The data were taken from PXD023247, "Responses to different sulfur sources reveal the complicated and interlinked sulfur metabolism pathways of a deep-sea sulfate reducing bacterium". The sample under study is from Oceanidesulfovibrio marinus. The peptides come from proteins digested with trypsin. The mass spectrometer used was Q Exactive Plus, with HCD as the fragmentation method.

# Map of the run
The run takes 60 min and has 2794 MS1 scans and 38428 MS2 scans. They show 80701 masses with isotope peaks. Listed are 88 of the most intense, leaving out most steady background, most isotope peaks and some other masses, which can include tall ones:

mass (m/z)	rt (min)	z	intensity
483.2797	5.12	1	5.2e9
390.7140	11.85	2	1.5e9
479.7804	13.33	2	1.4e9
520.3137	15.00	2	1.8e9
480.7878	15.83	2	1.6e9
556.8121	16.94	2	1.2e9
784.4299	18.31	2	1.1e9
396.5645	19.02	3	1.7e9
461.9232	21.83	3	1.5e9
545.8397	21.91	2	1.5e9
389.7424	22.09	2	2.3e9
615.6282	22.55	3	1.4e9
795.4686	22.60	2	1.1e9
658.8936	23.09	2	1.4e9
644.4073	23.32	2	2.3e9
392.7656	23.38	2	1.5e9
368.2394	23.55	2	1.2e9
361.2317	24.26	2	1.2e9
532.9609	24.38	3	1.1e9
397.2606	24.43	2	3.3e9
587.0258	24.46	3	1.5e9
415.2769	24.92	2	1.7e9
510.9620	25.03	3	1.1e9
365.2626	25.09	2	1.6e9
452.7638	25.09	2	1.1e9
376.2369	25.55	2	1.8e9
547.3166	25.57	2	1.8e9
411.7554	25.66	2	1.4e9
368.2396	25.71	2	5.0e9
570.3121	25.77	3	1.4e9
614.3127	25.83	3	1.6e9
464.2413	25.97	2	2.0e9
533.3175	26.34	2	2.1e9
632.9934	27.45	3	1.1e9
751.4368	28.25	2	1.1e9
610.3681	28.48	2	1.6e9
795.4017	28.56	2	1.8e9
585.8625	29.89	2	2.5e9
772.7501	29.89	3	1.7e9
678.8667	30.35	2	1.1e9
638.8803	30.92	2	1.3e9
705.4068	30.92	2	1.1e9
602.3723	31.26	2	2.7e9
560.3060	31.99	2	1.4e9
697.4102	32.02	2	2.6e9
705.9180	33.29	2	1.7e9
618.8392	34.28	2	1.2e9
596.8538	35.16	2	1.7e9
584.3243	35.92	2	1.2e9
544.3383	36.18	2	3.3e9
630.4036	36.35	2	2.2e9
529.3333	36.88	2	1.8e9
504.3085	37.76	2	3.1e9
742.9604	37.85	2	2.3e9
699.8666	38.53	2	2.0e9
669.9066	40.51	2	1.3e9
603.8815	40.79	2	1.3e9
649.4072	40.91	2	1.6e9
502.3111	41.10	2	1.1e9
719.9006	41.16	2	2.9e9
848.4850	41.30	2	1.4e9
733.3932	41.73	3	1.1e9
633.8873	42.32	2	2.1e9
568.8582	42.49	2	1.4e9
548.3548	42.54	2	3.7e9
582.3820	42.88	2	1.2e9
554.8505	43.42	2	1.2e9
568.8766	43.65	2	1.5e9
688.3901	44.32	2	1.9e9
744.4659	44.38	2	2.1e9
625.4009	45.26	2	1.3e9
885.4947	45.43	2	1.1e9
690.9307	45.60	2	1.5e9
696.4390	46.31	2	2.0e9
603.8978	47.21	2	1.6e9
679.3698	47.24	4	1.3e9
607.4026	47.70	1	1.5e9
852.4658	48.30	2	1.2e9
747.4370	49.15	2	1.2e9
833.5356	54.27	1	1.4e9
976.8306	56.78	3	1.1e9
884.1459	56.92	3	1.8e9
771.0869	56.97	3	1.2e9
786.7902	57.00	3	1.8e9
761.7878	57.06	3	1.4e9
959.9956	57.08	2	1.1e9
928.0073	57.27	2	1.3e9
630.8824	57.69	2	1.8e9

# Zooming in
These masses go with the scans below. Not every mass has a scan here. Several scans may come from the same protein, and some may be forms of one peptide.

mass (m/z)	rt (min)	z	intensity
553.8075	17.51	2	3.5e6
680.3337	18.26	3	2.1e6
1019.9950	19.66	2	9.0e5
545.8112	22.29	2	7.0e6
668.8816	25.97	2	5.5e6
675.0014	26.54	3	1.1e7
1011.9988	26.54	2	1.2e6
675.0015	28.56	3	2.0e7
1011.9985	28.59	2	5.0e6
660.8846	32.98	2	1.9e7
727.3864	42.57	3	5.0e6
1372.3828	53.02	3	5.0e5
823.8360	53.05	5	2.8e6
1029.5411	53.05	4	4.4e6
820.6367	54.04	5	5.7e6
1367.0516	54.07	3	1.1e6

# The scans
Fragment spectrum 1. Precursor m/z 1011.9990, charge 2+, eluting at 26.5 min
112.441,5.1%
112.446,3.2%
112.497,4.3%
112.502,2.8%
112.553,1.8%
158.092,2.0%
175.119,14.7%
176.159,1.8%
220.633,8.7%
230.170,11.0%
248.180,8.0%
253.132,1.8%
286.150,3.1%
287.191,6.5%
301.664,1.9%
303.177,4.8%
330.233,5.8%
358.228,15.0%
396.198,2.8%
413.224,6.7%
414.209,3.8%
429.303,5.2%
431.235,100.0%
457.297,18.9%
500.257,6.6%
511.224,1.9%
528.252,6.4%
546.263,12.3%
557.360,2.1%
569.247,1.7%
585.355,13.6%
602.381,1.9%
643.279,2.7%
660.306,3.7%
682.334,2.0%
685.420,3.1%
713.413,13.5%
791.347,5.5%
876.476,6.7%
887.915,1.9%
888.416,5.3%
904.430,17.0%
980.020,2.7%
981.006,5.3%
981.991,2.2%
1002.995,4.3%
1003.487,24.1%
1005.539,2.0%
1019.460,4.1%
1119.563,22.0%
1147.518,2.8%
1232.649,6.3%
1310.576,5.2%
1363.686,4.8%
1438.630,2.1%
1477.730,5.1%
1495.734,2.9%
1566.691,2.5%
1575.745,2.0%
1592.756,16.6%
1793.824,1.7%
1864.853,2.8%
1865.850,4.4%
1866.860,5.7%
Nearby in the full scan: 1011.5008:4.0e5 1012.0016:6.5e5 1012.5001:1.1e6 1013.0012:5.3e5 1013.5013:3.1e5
Peptide: [TMT6plex]-GAVQQYQDIMNN[Deamidated]QQR
Confidence in the match: 99%
Source protein: OmpH family outer membrane protein (E8L03_09855, A0ABX6NF63)
Marked peaks:
175.119 → y1
303.177 → y2
431.235 → y3
546.263 → y4
660.306 → y5
791.347 → y6
904.430 → y7
1019.460 → y8
1147.518 → y9
1310.576 → y10
1438.630 → y11
1566.691 → y12
287.191 → b1
358.228 → b2
457.297 → b3
585.355 → b4
713.413 → b5
876.476 → b6
1119.563 → b8
1232.649 → b9
1363.686 → b10
1477.730 → b11
1592.756 → b12
158.092 → y1-NH3
286.150 → y2-NH3
413.224 → y3-H2O
414.209 → y3-NH3
528.252 → y4-H2O
643.279 → y5-NH3
330.233 → a2
429.303 → a3
557.360 → a4
685.420 → a5
1002.995 → prec-H2O(2+)
1003.487 → prec-NH3(2+)
230.170 → cleaved tag

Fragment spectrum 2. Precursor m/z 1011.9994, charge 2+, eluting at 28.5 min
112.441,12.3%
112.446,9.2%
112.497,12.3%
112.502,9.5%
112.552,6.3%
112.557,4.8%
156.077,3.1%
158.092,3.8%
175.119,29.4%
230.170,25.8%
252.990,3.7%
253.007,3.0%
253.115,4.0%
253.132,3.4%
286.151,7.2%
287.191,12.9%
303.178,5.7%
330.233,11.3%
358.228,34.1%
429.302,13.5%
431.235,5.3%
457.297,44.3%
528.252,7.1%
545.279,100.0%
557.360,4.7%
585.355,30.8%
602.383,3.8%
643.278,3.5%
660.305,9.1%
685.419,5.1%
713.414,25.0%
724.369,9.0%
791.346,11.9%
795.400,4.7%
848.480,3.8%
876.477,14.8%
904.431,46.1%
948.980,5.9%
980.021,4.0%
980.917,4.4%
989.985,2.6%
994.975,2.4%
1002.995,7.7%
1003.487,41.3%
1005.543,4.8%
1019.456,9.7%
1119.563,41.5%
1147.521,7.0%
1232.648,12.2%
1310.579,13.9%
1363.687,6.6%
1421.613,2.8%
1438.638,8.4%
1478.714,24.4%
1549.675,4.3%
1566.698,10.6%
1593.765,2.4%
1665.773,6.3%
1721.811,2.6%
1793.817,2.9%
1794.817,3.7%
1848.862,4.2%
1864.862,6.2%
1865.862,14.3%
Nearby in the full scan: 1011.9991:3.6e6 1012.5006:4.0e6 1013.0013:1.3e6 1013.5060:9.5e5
The same precursor as scan 1, but 2 min later. A modification may sit on another residue here, which would move the fragments between the two sites. Shared peaks include that scan's y5, y6, y7, y8, y9, y10, y11 and y12.
Peptide: [TMT6plex]-GAVQQYQDIMN[Deamidated]NQQR
Confidence in the match: 99%
Source protein: OmpH family outer membrane protein (E8L03_09855, A0ABX6NF63)
Marked peaks:
175.119 → y1
303.178 → y2
431.235 → y3
545.279 → y4
660.305 → y5
791.346 → y6
904.431 → y7
1019.456 → y8
1147.521 → y9
1310.579 → y10
1438.638 → y11
1566.698 → y12
1665.773 → y13
287.191 → b1
358.228 → b2
457.297 → b3
585.355 → b4
713.414 → b5
876.477 → b6
1119.563 → b8
1232.648 → b9
1363.687 → b10
1478.714 → b11
1848.862 → b14
158.092 → y1-NH3
286.151 → y2-NH3
528.252 → y4-NH3
643.278 → y5-NH3
1421.613 → y11-NH3
1549.675 → y12-NH3
330.233 → a2
429.302 → a3
557.360 → a4
685.419 → a5
848.480 → a6
1002.995 → prec-H2O(2+)
1003.487 → prec-NH3(2+)
230.170 → cleaved tag

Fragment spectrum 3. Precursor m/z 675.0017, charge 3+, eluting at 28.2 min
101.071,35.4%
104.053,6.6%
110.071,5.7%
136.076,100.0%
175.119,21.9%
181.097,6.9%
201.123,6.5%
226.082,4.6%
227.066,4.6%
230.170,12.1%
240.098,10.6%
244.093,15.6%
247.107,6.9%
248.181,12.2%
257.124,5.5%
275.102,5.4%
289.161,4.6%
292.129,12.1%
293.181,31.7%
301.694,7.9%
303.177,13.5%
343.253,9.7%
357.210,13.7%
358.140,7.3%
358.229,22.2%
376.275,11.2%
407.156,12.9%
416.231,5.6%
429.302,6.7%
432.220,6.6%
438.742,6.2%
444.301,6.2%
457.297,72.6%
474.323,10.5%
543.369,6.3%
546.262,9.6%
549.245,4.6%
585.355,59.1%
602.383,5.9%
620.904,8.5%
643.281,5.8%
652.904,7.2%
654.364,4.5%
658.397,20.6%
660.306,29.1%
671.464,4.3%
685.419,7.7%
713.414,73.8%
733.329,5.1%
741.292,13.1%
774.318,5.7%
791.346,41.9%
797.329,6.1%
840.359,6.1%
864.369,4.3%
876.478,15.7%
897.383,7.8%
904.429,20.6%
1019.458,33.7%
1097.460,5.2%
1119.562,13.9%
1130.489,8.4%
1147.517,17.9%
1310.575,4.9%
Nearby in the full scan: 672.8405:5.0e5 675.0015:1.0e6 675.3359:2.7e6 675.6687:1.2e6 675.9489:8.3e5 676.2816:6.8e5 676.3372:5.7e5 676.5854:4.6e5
The same neutral mass as scan 1, at another charge, but 2 min later. A modification may sit on another residue here, which would move the fragments between the two sites. Shared peaks include that scan's y2, y4, y5, y6, y7, y8, y9 and y10.
Peptide: [TMT6plex]-GAVQQYQDIMNNQ[Deamidated]QR
Confidence in the match: 90%
Other possibilities: [TMT6plex]-GAVQQYQDIMNNQQ[Deamidated]R (confidence 5%); [TMT6plex]-GAVQQYQDIMNN[Deamidated]QQR (confidence 5%)
The fragments leave the site open.
Source protein: OmpH family outer membrane protein (E8L03_09855, A0ABX6NF63)
Marked peaks, assuming the first:
175.119 → y1
303.177 → y2
432.220 → y3
546.262 → y4
660.306 → y5
791.346 → y6
904.429 → y7
1019.458 → y8
1147.517 → y9
1310.575 → y10
358.229 → b2
457.297 → b3
585.355 → b4
713.414 → b5
876.478 → b6
1119.562 → b8
643.281 → y5-NH3
774.318 → y6-NH3
1130.489 → y9-NH3
429.302 → a3
685.419 → a5
244.093 → internal QD
257.124 → internal QQ
292.129 → internal QY
407.156 → internal YQD
101.071 → immonium Q
104.053 → immonium M
136.076 → immonium Y
230.170 → cleaved tag

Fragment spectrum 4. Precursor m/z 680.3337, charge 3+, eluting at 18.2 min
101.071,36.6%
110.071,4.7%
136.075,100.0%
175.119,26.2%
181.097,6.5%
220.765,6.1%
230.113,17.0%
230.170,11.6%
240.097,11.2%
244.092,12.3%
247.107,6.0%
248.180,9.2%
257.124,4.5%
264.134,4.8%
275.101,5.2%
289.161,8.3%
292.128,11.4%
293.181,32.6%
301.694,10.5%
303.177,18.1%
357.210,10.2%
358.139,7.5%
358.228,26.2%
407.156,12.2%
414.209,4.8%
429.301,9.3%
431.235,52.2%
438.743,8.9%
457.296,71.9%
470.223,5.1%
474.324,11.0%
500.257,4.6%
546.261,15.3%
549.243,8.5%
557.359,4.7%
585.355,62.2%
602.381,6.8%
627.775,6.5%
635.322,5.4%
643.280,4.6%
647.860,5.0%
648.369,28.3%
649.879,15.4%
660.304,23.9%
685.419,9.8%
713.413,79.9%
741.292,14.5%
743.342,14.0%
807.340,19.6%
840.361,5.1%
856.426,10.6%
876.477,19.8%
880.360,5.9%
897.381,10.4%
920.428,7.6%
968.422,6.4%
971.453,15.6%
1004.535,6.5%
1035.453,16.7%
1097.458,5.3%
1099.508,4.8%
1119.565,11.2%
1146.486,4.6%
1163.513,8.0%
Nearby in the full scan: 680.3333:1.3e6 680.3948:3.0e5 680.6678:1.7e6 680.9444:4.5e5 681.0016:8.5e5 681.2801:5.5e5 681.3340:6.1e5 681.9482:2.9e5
Compared with scan 2, this peptide measures about 16.00 Da heavier. Recurring here: that scan's b4, b5, b6, b8, y1, y2, y3 and y5. Shifted by that mass: scan 2's y6 to 807.340, y7 to 920.428, y8 to 1035.453, y9 to 1163.513.
Peptide: [TMT6plex]-GAVQQYQDIM[Oxidation]NN[Deamidated]QQR
Confidence in the match: 99%
Source protein: OmpH family outer membrane protein (E8L03_09855, A0ABX6NF63)
Marked peaks:
175.119 → y1
303.177 → y2
431.235 → y3
546.261 → y4
660.304 → y5
807.340 → y6
920.428 → y7
1035.453 → y8
1163.513 → y9
358.228 → b2
457.296 → b3
585.355 → b4
713.413 → b5
876.477 → b6
1004.535 → b7
1119.565 → b8
414.209 → y3-NH3
643.280 → y5-NH3
743.342 → y6-CH4SO
856.426 → y7-CH4SO
971.453 → y8-CH4SO
1099.508 → y9-CH4SO
1146.486 → y9-NH3
429.301 → a3
557.359 → a4
685.419 → a5
244.092 → internal QD
257.124 → internal QQ
264.134 → internal QY-CO
292.128 → internal QY
407.156 → internal YQD
101.071 → immonium Q
136.075 → immonium Y
230.170 → cleaved tag

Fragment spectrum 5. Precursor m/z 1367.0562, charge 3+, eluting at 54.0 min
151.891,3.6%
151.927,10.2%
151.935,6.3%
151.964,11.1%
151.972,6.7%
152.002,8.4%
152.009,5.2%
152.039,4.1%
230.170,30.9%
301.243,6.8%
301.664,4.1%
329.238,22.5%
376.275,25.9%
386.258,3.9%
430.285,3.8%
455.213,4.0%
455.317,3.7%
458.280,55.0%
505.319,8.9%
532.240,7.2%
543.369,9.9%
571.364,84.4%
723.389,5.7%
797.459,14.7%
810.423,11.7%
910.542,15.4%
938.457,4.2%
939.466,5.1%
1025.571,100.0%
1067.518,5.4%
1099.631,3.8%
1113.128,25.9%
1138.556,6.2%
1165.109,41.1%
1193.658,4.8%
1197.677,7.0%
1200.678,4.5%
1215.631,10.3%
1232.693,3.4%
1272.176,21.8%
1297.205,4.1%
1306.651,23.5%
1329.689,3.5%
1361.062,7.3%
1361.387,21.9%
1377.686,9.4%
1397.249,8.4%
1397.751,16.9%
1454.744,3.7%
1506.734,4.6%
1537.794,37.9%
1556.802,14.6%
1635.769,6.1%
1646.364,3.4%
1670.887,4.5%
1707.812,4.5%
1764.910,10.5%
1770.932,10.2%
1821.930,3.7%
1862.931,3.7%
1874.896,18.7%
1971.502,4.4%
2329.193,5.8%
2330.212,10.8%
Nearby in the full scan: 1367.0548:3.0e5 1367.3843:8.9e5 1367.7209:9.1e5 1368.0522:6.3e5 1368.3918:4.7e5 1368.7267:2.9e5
Peptide: [TMT6plex]-VELPEIDPATFDLTPK[TMT6plex]PAAEEAPAAQESSMEK[TMT6plex]
Confidence in the match: 99%
Source protein: OmpH family outer membrane protein (E8L03_09855, A0ABX6NF63)
Marked peaks:
376.275 → y1
505.319 → y2
723.389 → y4
810.423 → y5
939.466 → y6
1067.518 → y7
1138.556 → y8
1306.651 → y10
1377.686 → y11
1506.734 → y12
1635.769 → y13
1874.896 → y16
2329.193 → y18
1165.109 → y18(2+)
1215.631 → y19(2+)
1272.176 → y20(2+)
1329.689 → y21(2+)
1537.794 → y25(2+)
1764.910 → y29(2+)
329.238 → b1
458.280 → b2
571.364 → b3
797.459 → b5
910.542 → b6
1025.571 → b7
1193.658 → b9
1556.802 → b12
1770.932 → b14
1113.128 → b16(2+)
1232.693 → b19(2+)
1297.205 → b20(2+)
1397.249 → b22(2+)
301.243 → a1
430.285 → a2
543.369 → a3
1361.387 → prec-NH3(3+)
455.213 → internal PEID
455.317 → internal PK[TMT6plex]
532.240 → internal PATFD
230.170 → cleaved tag
1397.751 → b22(2+) M+1
2330.212 → y18 M+1

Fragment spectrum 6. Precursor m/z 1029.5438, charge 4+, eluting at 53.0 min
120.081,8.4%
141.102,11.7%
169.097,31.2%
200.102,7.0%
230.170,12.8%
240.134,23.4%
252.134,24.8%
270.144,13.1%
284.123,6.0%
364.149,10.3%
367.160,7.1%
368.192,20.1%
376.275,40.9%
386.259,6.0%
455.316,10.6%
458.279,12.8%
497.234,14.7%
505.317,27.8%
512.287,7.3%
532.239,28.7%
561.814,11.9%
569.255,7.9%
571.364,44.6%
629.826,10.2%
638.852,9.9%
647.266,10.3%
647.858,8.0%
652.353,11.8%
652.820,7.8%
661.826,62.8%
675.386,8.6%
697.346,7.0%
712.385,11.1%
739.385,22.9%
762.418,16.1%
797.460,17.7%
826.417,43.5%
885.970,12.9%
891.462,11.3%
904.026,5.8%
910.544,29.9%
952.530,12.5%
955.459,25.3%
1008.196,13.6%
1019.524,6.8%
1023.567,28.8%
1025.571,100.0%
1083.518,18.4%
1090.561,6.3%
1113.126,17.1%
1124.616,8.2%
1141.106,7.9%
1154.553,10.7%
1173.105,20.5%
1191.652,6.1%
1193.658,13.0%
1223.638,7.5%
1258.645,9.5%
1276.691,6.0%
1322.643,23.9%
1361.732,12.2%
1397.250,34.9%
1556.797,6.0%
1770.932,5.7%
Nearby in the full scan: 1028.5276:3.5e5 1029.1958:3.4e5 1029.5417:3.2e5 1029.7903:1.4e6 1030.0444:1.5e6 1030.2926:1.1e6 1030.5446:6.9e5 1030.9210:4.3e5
Relative to scan 5, the neutral mass is about 16.00 Da heavier. The peaks in common include scan 5's b7, b9, b12, b14, b16(2+), b22(2+), y1 and y2. Shifted by that mass: that scan's y4 to 739.385, y5 to 826.417, y6 to 955.459, y7 to 1083.518, y8 to 1154.553.
Peptide: [TMT6plex]-VELPEIDPATFDLTPK[TMT6plex]PAAEEAPAAQESSM[Oxidation]EK[TMT6plex]
Confidence in the match: 99%
Source protein: OmpH family outer membrane protein (E8L03_09855, A0ABX6NF63)
Marked peaks:
376.275 → y1
505.317 → y2
652.353 → y3
739.385 → y4
826.417 → y5
955.459 → y6
1083.518 → y7
1154.553 → y8
1322.643 → y10
661.826 → y10(2+)
697.346 → y11(2+)
1173.105 → y18(2+)
1223.638 → y19(2+)
458.279 → b2
571.364 → b3
797.460 → b5
910.544 → b6
1025.571 → b7
1193.658 → b9
1556.797 → b12
1770.932 → b14
1113.126 → b16(2+)
1361.732 → b21(2+)
1397.250 → b22(2+)
675.386 → y4-CH4SO
762.418 → y5-CH4SO
891.462 → y6-CH4SO
1019.524 → y7-CH4SO
1090.561 → y8-CH4SO
1258.645 → y10-CH4SO
629.826 → y10-CH4SO(2+)
652.820 → y10-H2O(2+)
1141.106 → y18-CH4SO(2+)
1276.691 → b10-H2O
141.102 → internal PA-CO
169.097 → internal PA
200.102 → internal AQ
240.134 → internal PAA
252.134 → internal PAT-H2O
270.144 → internal PAT
284.123 → internal DPA
364.149 → internal TFD
368.192 → internal PAAQ
455.316 → internal PK[TMT6plex]
497.234 → internal PAAQE
532.239 → internal PATFD
569.255 → internal PAAEEA
120.081 → immonium F
230.170 → cleaved tag

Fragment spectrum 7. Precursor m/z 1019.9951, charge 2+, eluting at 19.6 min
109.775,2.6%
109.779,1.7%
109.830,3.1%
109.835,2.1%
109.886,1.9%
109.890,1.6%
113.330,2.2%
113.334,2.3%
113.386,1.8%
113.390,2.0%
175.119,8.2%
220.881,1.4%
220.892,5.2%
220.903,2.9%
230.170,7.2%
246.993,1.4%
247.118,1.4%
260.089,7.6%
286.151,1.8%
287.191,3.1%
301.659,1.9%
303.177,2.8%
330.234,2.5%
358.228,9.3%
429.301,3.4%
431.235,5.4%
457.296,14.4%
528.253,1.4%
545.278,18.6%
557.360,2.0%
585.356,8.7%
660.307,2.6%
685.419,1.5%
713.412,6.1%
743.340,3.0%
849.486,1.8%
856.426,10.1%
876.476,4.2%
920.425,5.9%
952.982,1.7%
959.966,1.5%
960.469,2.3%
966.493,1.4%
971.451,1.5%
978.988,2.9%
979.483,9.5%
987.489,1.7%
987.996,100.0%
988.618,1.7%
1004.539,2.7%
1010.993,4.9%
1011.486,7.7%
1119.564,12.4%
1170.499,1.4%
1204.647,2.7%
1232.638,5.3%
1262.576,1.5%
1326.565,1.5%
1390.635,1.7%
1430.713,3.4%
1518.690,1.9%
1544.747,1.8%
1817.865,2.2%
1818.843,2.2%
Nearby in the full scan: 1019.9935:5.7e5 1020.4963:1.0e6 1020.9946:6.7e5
Same neutral mass as scan 4, in a different charge state. A modification may sit on another residue here, which would move the fragments between the two sites. Recurring here: scan 4's b6, b7, b8, y1, y2, y3, y5 and y7.
Peptide: [TMT6plex]-GAVQQYQDIM[Oxidation]N[Deamidated]NQQR
Confidence in the match: 99%
Source protein: OmpH family outer membrane protein (E8L03_09855, A0ABX6NF63)
Marked peaks:
175.119 → y1
303.177 → y2
431.235 → y3
545.278 → y4
660.307 → y5
920.425 → y7
1326.565 → y10
287.191 → b1
358.228 → b2
457.296 → b3
585.356 → b4
713.412 → b5
876.476 → b6
1004.539 → b7
1119.564 → b8
1232.638 → b9
286.151 → y2-NH3
528.253 → y4-NH3
743.340 → y6-CH4SO
856.426 → y7-CH4SO
971.451 → y8-CH4SO
1262.576 → y10-CH4SO
1390.635 → y11-CH4SO
1518.690 → y12-CH4SO
1430.713 → b11-CH4SO
1544.747 → b12-CH4SO
330.234 → a2
429.301 → a3
557.360 → a4
685.419 → a5
1204.647 → a9
987.996 → prec-CH4SO(2+)
1010.993 → prec-H2O(2+)
1011.486 → prec-NH3(2+)
230.170 → cleaved tag

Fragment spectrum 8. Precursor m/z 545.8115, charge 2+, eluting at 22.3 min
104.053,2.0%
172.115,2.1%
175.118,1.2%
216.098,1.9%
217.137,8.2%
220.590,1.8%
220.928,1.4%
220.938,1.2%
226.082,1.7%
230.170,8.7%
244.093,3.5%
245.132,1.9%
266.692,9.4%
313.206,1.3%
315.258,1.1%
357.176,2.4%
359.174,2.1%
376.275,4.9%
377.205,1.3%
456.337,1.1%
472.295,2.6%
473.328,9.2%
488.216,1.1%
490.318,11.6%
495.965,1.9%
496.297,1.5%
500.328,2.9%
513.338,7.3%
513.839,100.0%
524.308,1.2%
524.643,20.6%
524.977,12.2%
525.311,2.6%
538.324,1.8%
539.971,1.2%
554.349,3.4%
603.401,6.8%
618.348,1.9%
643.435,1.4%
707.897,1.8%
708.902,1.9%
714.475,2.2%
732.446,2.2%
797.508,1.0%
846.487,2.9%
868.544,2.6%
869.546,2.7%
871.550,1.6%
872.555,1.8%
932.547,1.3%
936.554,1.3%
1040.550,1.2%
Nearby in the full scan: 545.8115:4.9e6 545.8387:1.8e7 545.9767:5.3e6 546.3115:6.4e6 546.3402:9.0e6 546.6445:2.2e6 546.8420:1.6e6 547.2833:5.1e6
Peptide: MLNELNK[TMT6plex]
Confidence in the match: 98%
Source protein: OmpH family outer membrane protein (E8L03_09855, A0ABX6NF63)
Marked peaks:
376.275 → y1
490.318 → y2
603.401 → y3
732.446 → y4
846.487 → y5
245.132 → b2
359.174 → b3
488.216 → b4
217.137 → a2
104.053 → immonium M
230.170 → cleaved tag

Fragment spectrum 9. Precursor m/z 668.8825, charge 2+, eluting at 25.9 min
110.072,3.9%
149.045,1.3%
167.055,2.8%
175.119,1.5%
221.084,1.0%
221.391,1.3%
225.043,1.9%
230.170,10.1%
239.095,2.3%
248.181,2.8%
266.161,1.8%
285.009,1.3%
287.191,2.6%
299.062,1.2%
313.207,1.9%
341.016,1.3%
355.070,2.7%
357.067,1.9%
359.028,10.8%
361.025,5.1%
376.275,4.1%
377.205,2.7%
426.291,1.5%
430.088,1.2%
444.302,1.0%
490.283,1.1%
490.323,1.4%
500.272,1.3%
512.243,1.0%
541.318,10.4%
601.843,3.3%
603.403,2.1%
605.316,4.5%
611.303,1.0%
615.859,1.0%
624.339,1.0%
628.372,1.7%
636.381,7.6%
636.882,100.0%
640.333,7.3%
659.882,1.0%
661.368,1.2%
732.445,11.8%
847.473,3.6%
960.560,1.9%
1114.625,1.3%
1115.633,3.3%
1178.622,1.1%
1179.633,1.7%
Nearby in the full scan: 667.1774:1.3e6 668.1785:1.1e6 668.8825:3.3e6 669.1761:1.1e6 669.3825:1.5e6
Against scan 8, the neutral mass is about 246.14 Da heavier. Recurring here: scan 8's y1, y2, y3 and y4. Shifted by that mass: that scan's b3 to 605.316.
Peptide: [TMT6plex]-M[Oxidation]LN[Deamidated]ELNK[TMT6plex]
Confidence in the match: 90%
Source protein: OmpH family outer membrane protein (E8L03_09855, A0ABX6NF63)
Marked peaks:
376.275 → y1
490.323 → y2
603.403 → y3
732.445 → y4
847.473 → y5
960.560 → y6
377.205 → b1
605.316 → b3
426.291 → b2-CH4SO
541.318 → b3-CH4SO
636.882 → prec-CH4SO(2+)
659.882 → prec-H2O(2+)
230.170 → cleaved tag

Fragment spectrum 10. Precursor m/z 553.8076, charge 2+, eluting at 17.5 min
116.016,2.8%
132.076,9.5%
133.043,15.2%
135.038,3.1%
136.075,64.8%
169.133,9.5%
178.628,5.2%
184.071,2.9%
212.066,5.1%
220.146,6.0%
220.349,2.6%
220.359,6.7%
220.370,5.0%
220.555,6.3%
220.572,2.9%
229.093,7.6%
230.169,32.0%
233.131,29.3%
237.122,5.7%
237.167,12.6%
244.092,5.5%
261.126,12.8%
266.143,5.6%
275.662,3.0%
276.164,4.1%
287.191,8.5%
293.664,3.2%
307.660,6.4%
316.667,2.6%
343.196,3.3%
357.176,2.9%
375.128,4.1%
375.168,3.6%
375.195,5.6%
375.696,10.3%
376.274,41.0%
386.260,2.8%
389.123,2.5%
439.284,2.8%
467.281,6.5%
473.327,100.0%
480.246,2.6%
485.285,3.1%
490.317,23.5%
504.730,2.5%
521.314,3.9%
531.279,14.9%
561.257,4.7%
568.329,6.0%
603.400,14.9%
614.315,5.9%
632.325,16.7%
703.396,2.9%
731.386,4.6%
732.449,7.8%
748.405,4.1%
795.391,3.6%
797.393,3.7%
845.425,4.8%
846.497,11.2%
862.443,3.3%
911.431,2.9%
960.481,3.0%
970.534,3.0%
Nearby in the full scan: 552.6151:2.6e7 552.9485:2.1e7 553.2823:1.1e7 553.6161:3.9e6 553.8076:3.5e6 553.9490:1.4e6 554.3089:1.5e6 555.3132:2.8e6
Compared with scan 8, the neutral mass is about 15.99 Da heavier. The peaks in common include that scan's y1, y2, y3 and y4. Moved by the same mass: that scan's b2 to 261.126, b3 to 375.168.
Peptide: M[Oxidation]LNELNK[TMT6plex]
Confidence in the match: 99%
Source protein: OmpH family outer membrane protein (E8L03_09855, A0ABX6NF63)
Marked peaks:
376.274 → y1
490.317 → y2
603.400 → y3
732.449 → y4
261.126 → b2
375.168 → b3
233.131 → a2
357.176 → internal LNE
230.169 → cleaved tag

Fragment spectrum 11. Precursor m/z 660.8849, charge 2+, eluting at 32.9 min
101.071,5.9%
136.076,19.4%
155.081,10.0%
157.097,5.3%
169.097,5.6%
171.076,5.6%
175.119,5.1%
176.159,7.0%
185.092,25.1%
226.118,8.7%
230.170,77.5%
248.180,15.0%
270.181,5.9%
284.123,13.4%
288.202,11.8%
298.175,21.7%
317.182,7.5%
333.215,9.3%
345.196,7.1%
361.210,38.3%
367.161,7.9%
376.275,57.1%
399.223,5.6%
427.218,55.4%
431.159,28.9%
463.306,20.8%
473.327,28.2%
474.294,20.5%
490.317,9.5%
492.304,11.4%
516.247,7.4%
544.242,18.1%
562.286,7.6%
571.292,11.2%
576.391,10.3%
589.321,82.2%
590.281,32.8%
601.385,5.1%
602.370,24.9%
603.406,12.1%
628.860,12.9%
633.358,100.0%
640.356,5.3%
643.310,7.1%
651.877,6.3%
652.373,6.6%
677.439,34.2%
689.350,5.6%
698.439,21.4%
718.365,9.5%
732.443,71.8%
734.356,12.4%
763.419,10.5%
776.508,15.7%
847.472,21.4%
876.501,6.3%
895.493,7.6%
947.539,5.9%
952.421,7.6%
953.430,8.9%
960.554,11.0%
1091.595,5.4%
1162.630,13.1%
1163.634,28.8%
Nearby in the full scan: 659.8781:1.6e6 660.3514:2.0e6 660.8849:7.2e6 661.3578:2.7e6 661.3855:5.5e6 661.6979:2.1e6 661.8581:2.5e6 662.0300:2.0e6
Relative to scan 9, the neutral mass is about 16.00 Da lighter. Recurring here: that scan's y1, y2, y3, y4, y5 and y6. Moved by the same mass: that scan's b1 to 361.210, b3 to 589.321.
Peptide: [TMT6plex]-MLN[Deamidated]ELNK[TMT6plex]
Confidence in the match: 99%
Source protein: OmpH family outer membrane protein (E8L03_09855, A0ABX6NF63)
Marked peaks:
376.275 → y1
490.317 → y2
603.406 → y3
732.443 → y4
847.472 → y5
960.554 → y6
361.210 → b1
474.294 → b2
589.321 → b3
718.365 → b4
333.215 → a1
651.877 → prec-H2O(2+)
652.373 → prec-NH3(2+)
230.170 → cleaved tag

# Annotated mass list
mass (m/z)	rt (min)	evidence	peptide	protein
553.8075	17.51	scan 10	M[Oxidation]LNELNK[TMT6plex]	OmpH family outer membrane protein (A0ABX6NF63)
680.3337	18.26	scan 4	[TMT6plex]-GAVQQYQDIM[Oxidation]NN[Deamidated]QQR	OmpH family outer membrane protein (A0ABX6NF63)
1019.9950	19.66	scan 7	[TMT6plex]-GAVQQYQDIM[Oxidation]N[Deamidated]NQQR	OmpH family outer membrane protein (A0ABX6NF63)
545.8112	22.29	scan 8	MLNELNK[TMT6plex]	OmpH family outer membrane protein (A0ABX6NF63)
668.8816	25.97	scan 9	[TMT6plex]-M[Oxidation]LN[Deamidated]ELNK[TMT6plex]	OmpH family outer membrane protein (A0ABX6NF63)
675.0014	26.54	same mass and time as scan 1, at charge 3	[TMT6plex]-GAVQQYQDIMNN[Deamidated]QQR	OmpH family outer membrane protein (A0ABX6NF63)
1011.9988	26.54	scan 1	[TMT6plex]-GAVQQYQDIMNN[Deamidated]QQR	OmpH family outer membrane protein (A0ABX6NF63)
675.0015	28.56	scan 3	[TMT6plex]-GAVQQYQDIMNNQ[Deamidated]QR (site uncertain)	OmpH family outer membrane protein (A0ABX6NF63)
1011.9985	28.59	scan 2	[TMT6plex]-GAVQQYQDIMN[Deamidated]NQQR	OmpH family outer membrane protein (A0ABX6NF63)
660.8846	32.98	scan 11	[TMT6plex]-MLN[Deamidated]ELNK[TMT6plex]	OmpH family outer membrane protein (A0ABX6NF63)
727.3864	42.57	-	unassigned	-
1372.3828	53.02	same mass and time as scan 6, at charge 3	[TMT6plex]-VELPEIDPATFDLTPK[TMT6plex]PAAEEAPAAQESSM[Oxidation]EK[TMT6plex]	OmpH family outer membrane protein (A0ABX6NF63)
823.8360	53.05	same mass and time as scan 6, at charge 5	[TMT6plex]-VELPEIDPATFDLTPK[TMT6plex]PAAEEAPAAQESSM[Oxidation]EK[TMT6plex]	OmpH family outer membrane protein (A0ABX6NF63)
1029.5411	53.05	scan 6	[TMT6plex]-VELPEIDPATFDLTPK[TMT6plex]PAAEEAPAAQESSM[Oxidation]EK[TMT6plex]	OmpH family outer membrane protein (A0ABX6NF63)
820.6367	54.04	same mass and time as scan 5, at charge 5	[TMT6plex]-VELPEIDPATFDLTPK[TMT6plex]PAAEEAPAAQESSMEK[TMT6plex]	OmpH family outer membrane protein (A0ABX6NF63)
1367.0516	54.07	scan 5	[TMT6plex]-VELPEIDPATFDLTPK[TMT6plex]PAAEEAPAAQESSMEK[TMT6plex]	OmpH family outer membrane protein (A0ABX6NF63)

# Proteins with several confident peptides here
- Scans 1, 2, 3, 4, 5, 6, 7, 8, 9, 10 and 11: 3 peptides of OmpH family outer membrane protein (E8L03_09855, A0ABX6NF63). These scans cover residues 116-122, 148-162 and 216-247 of its 282 residues.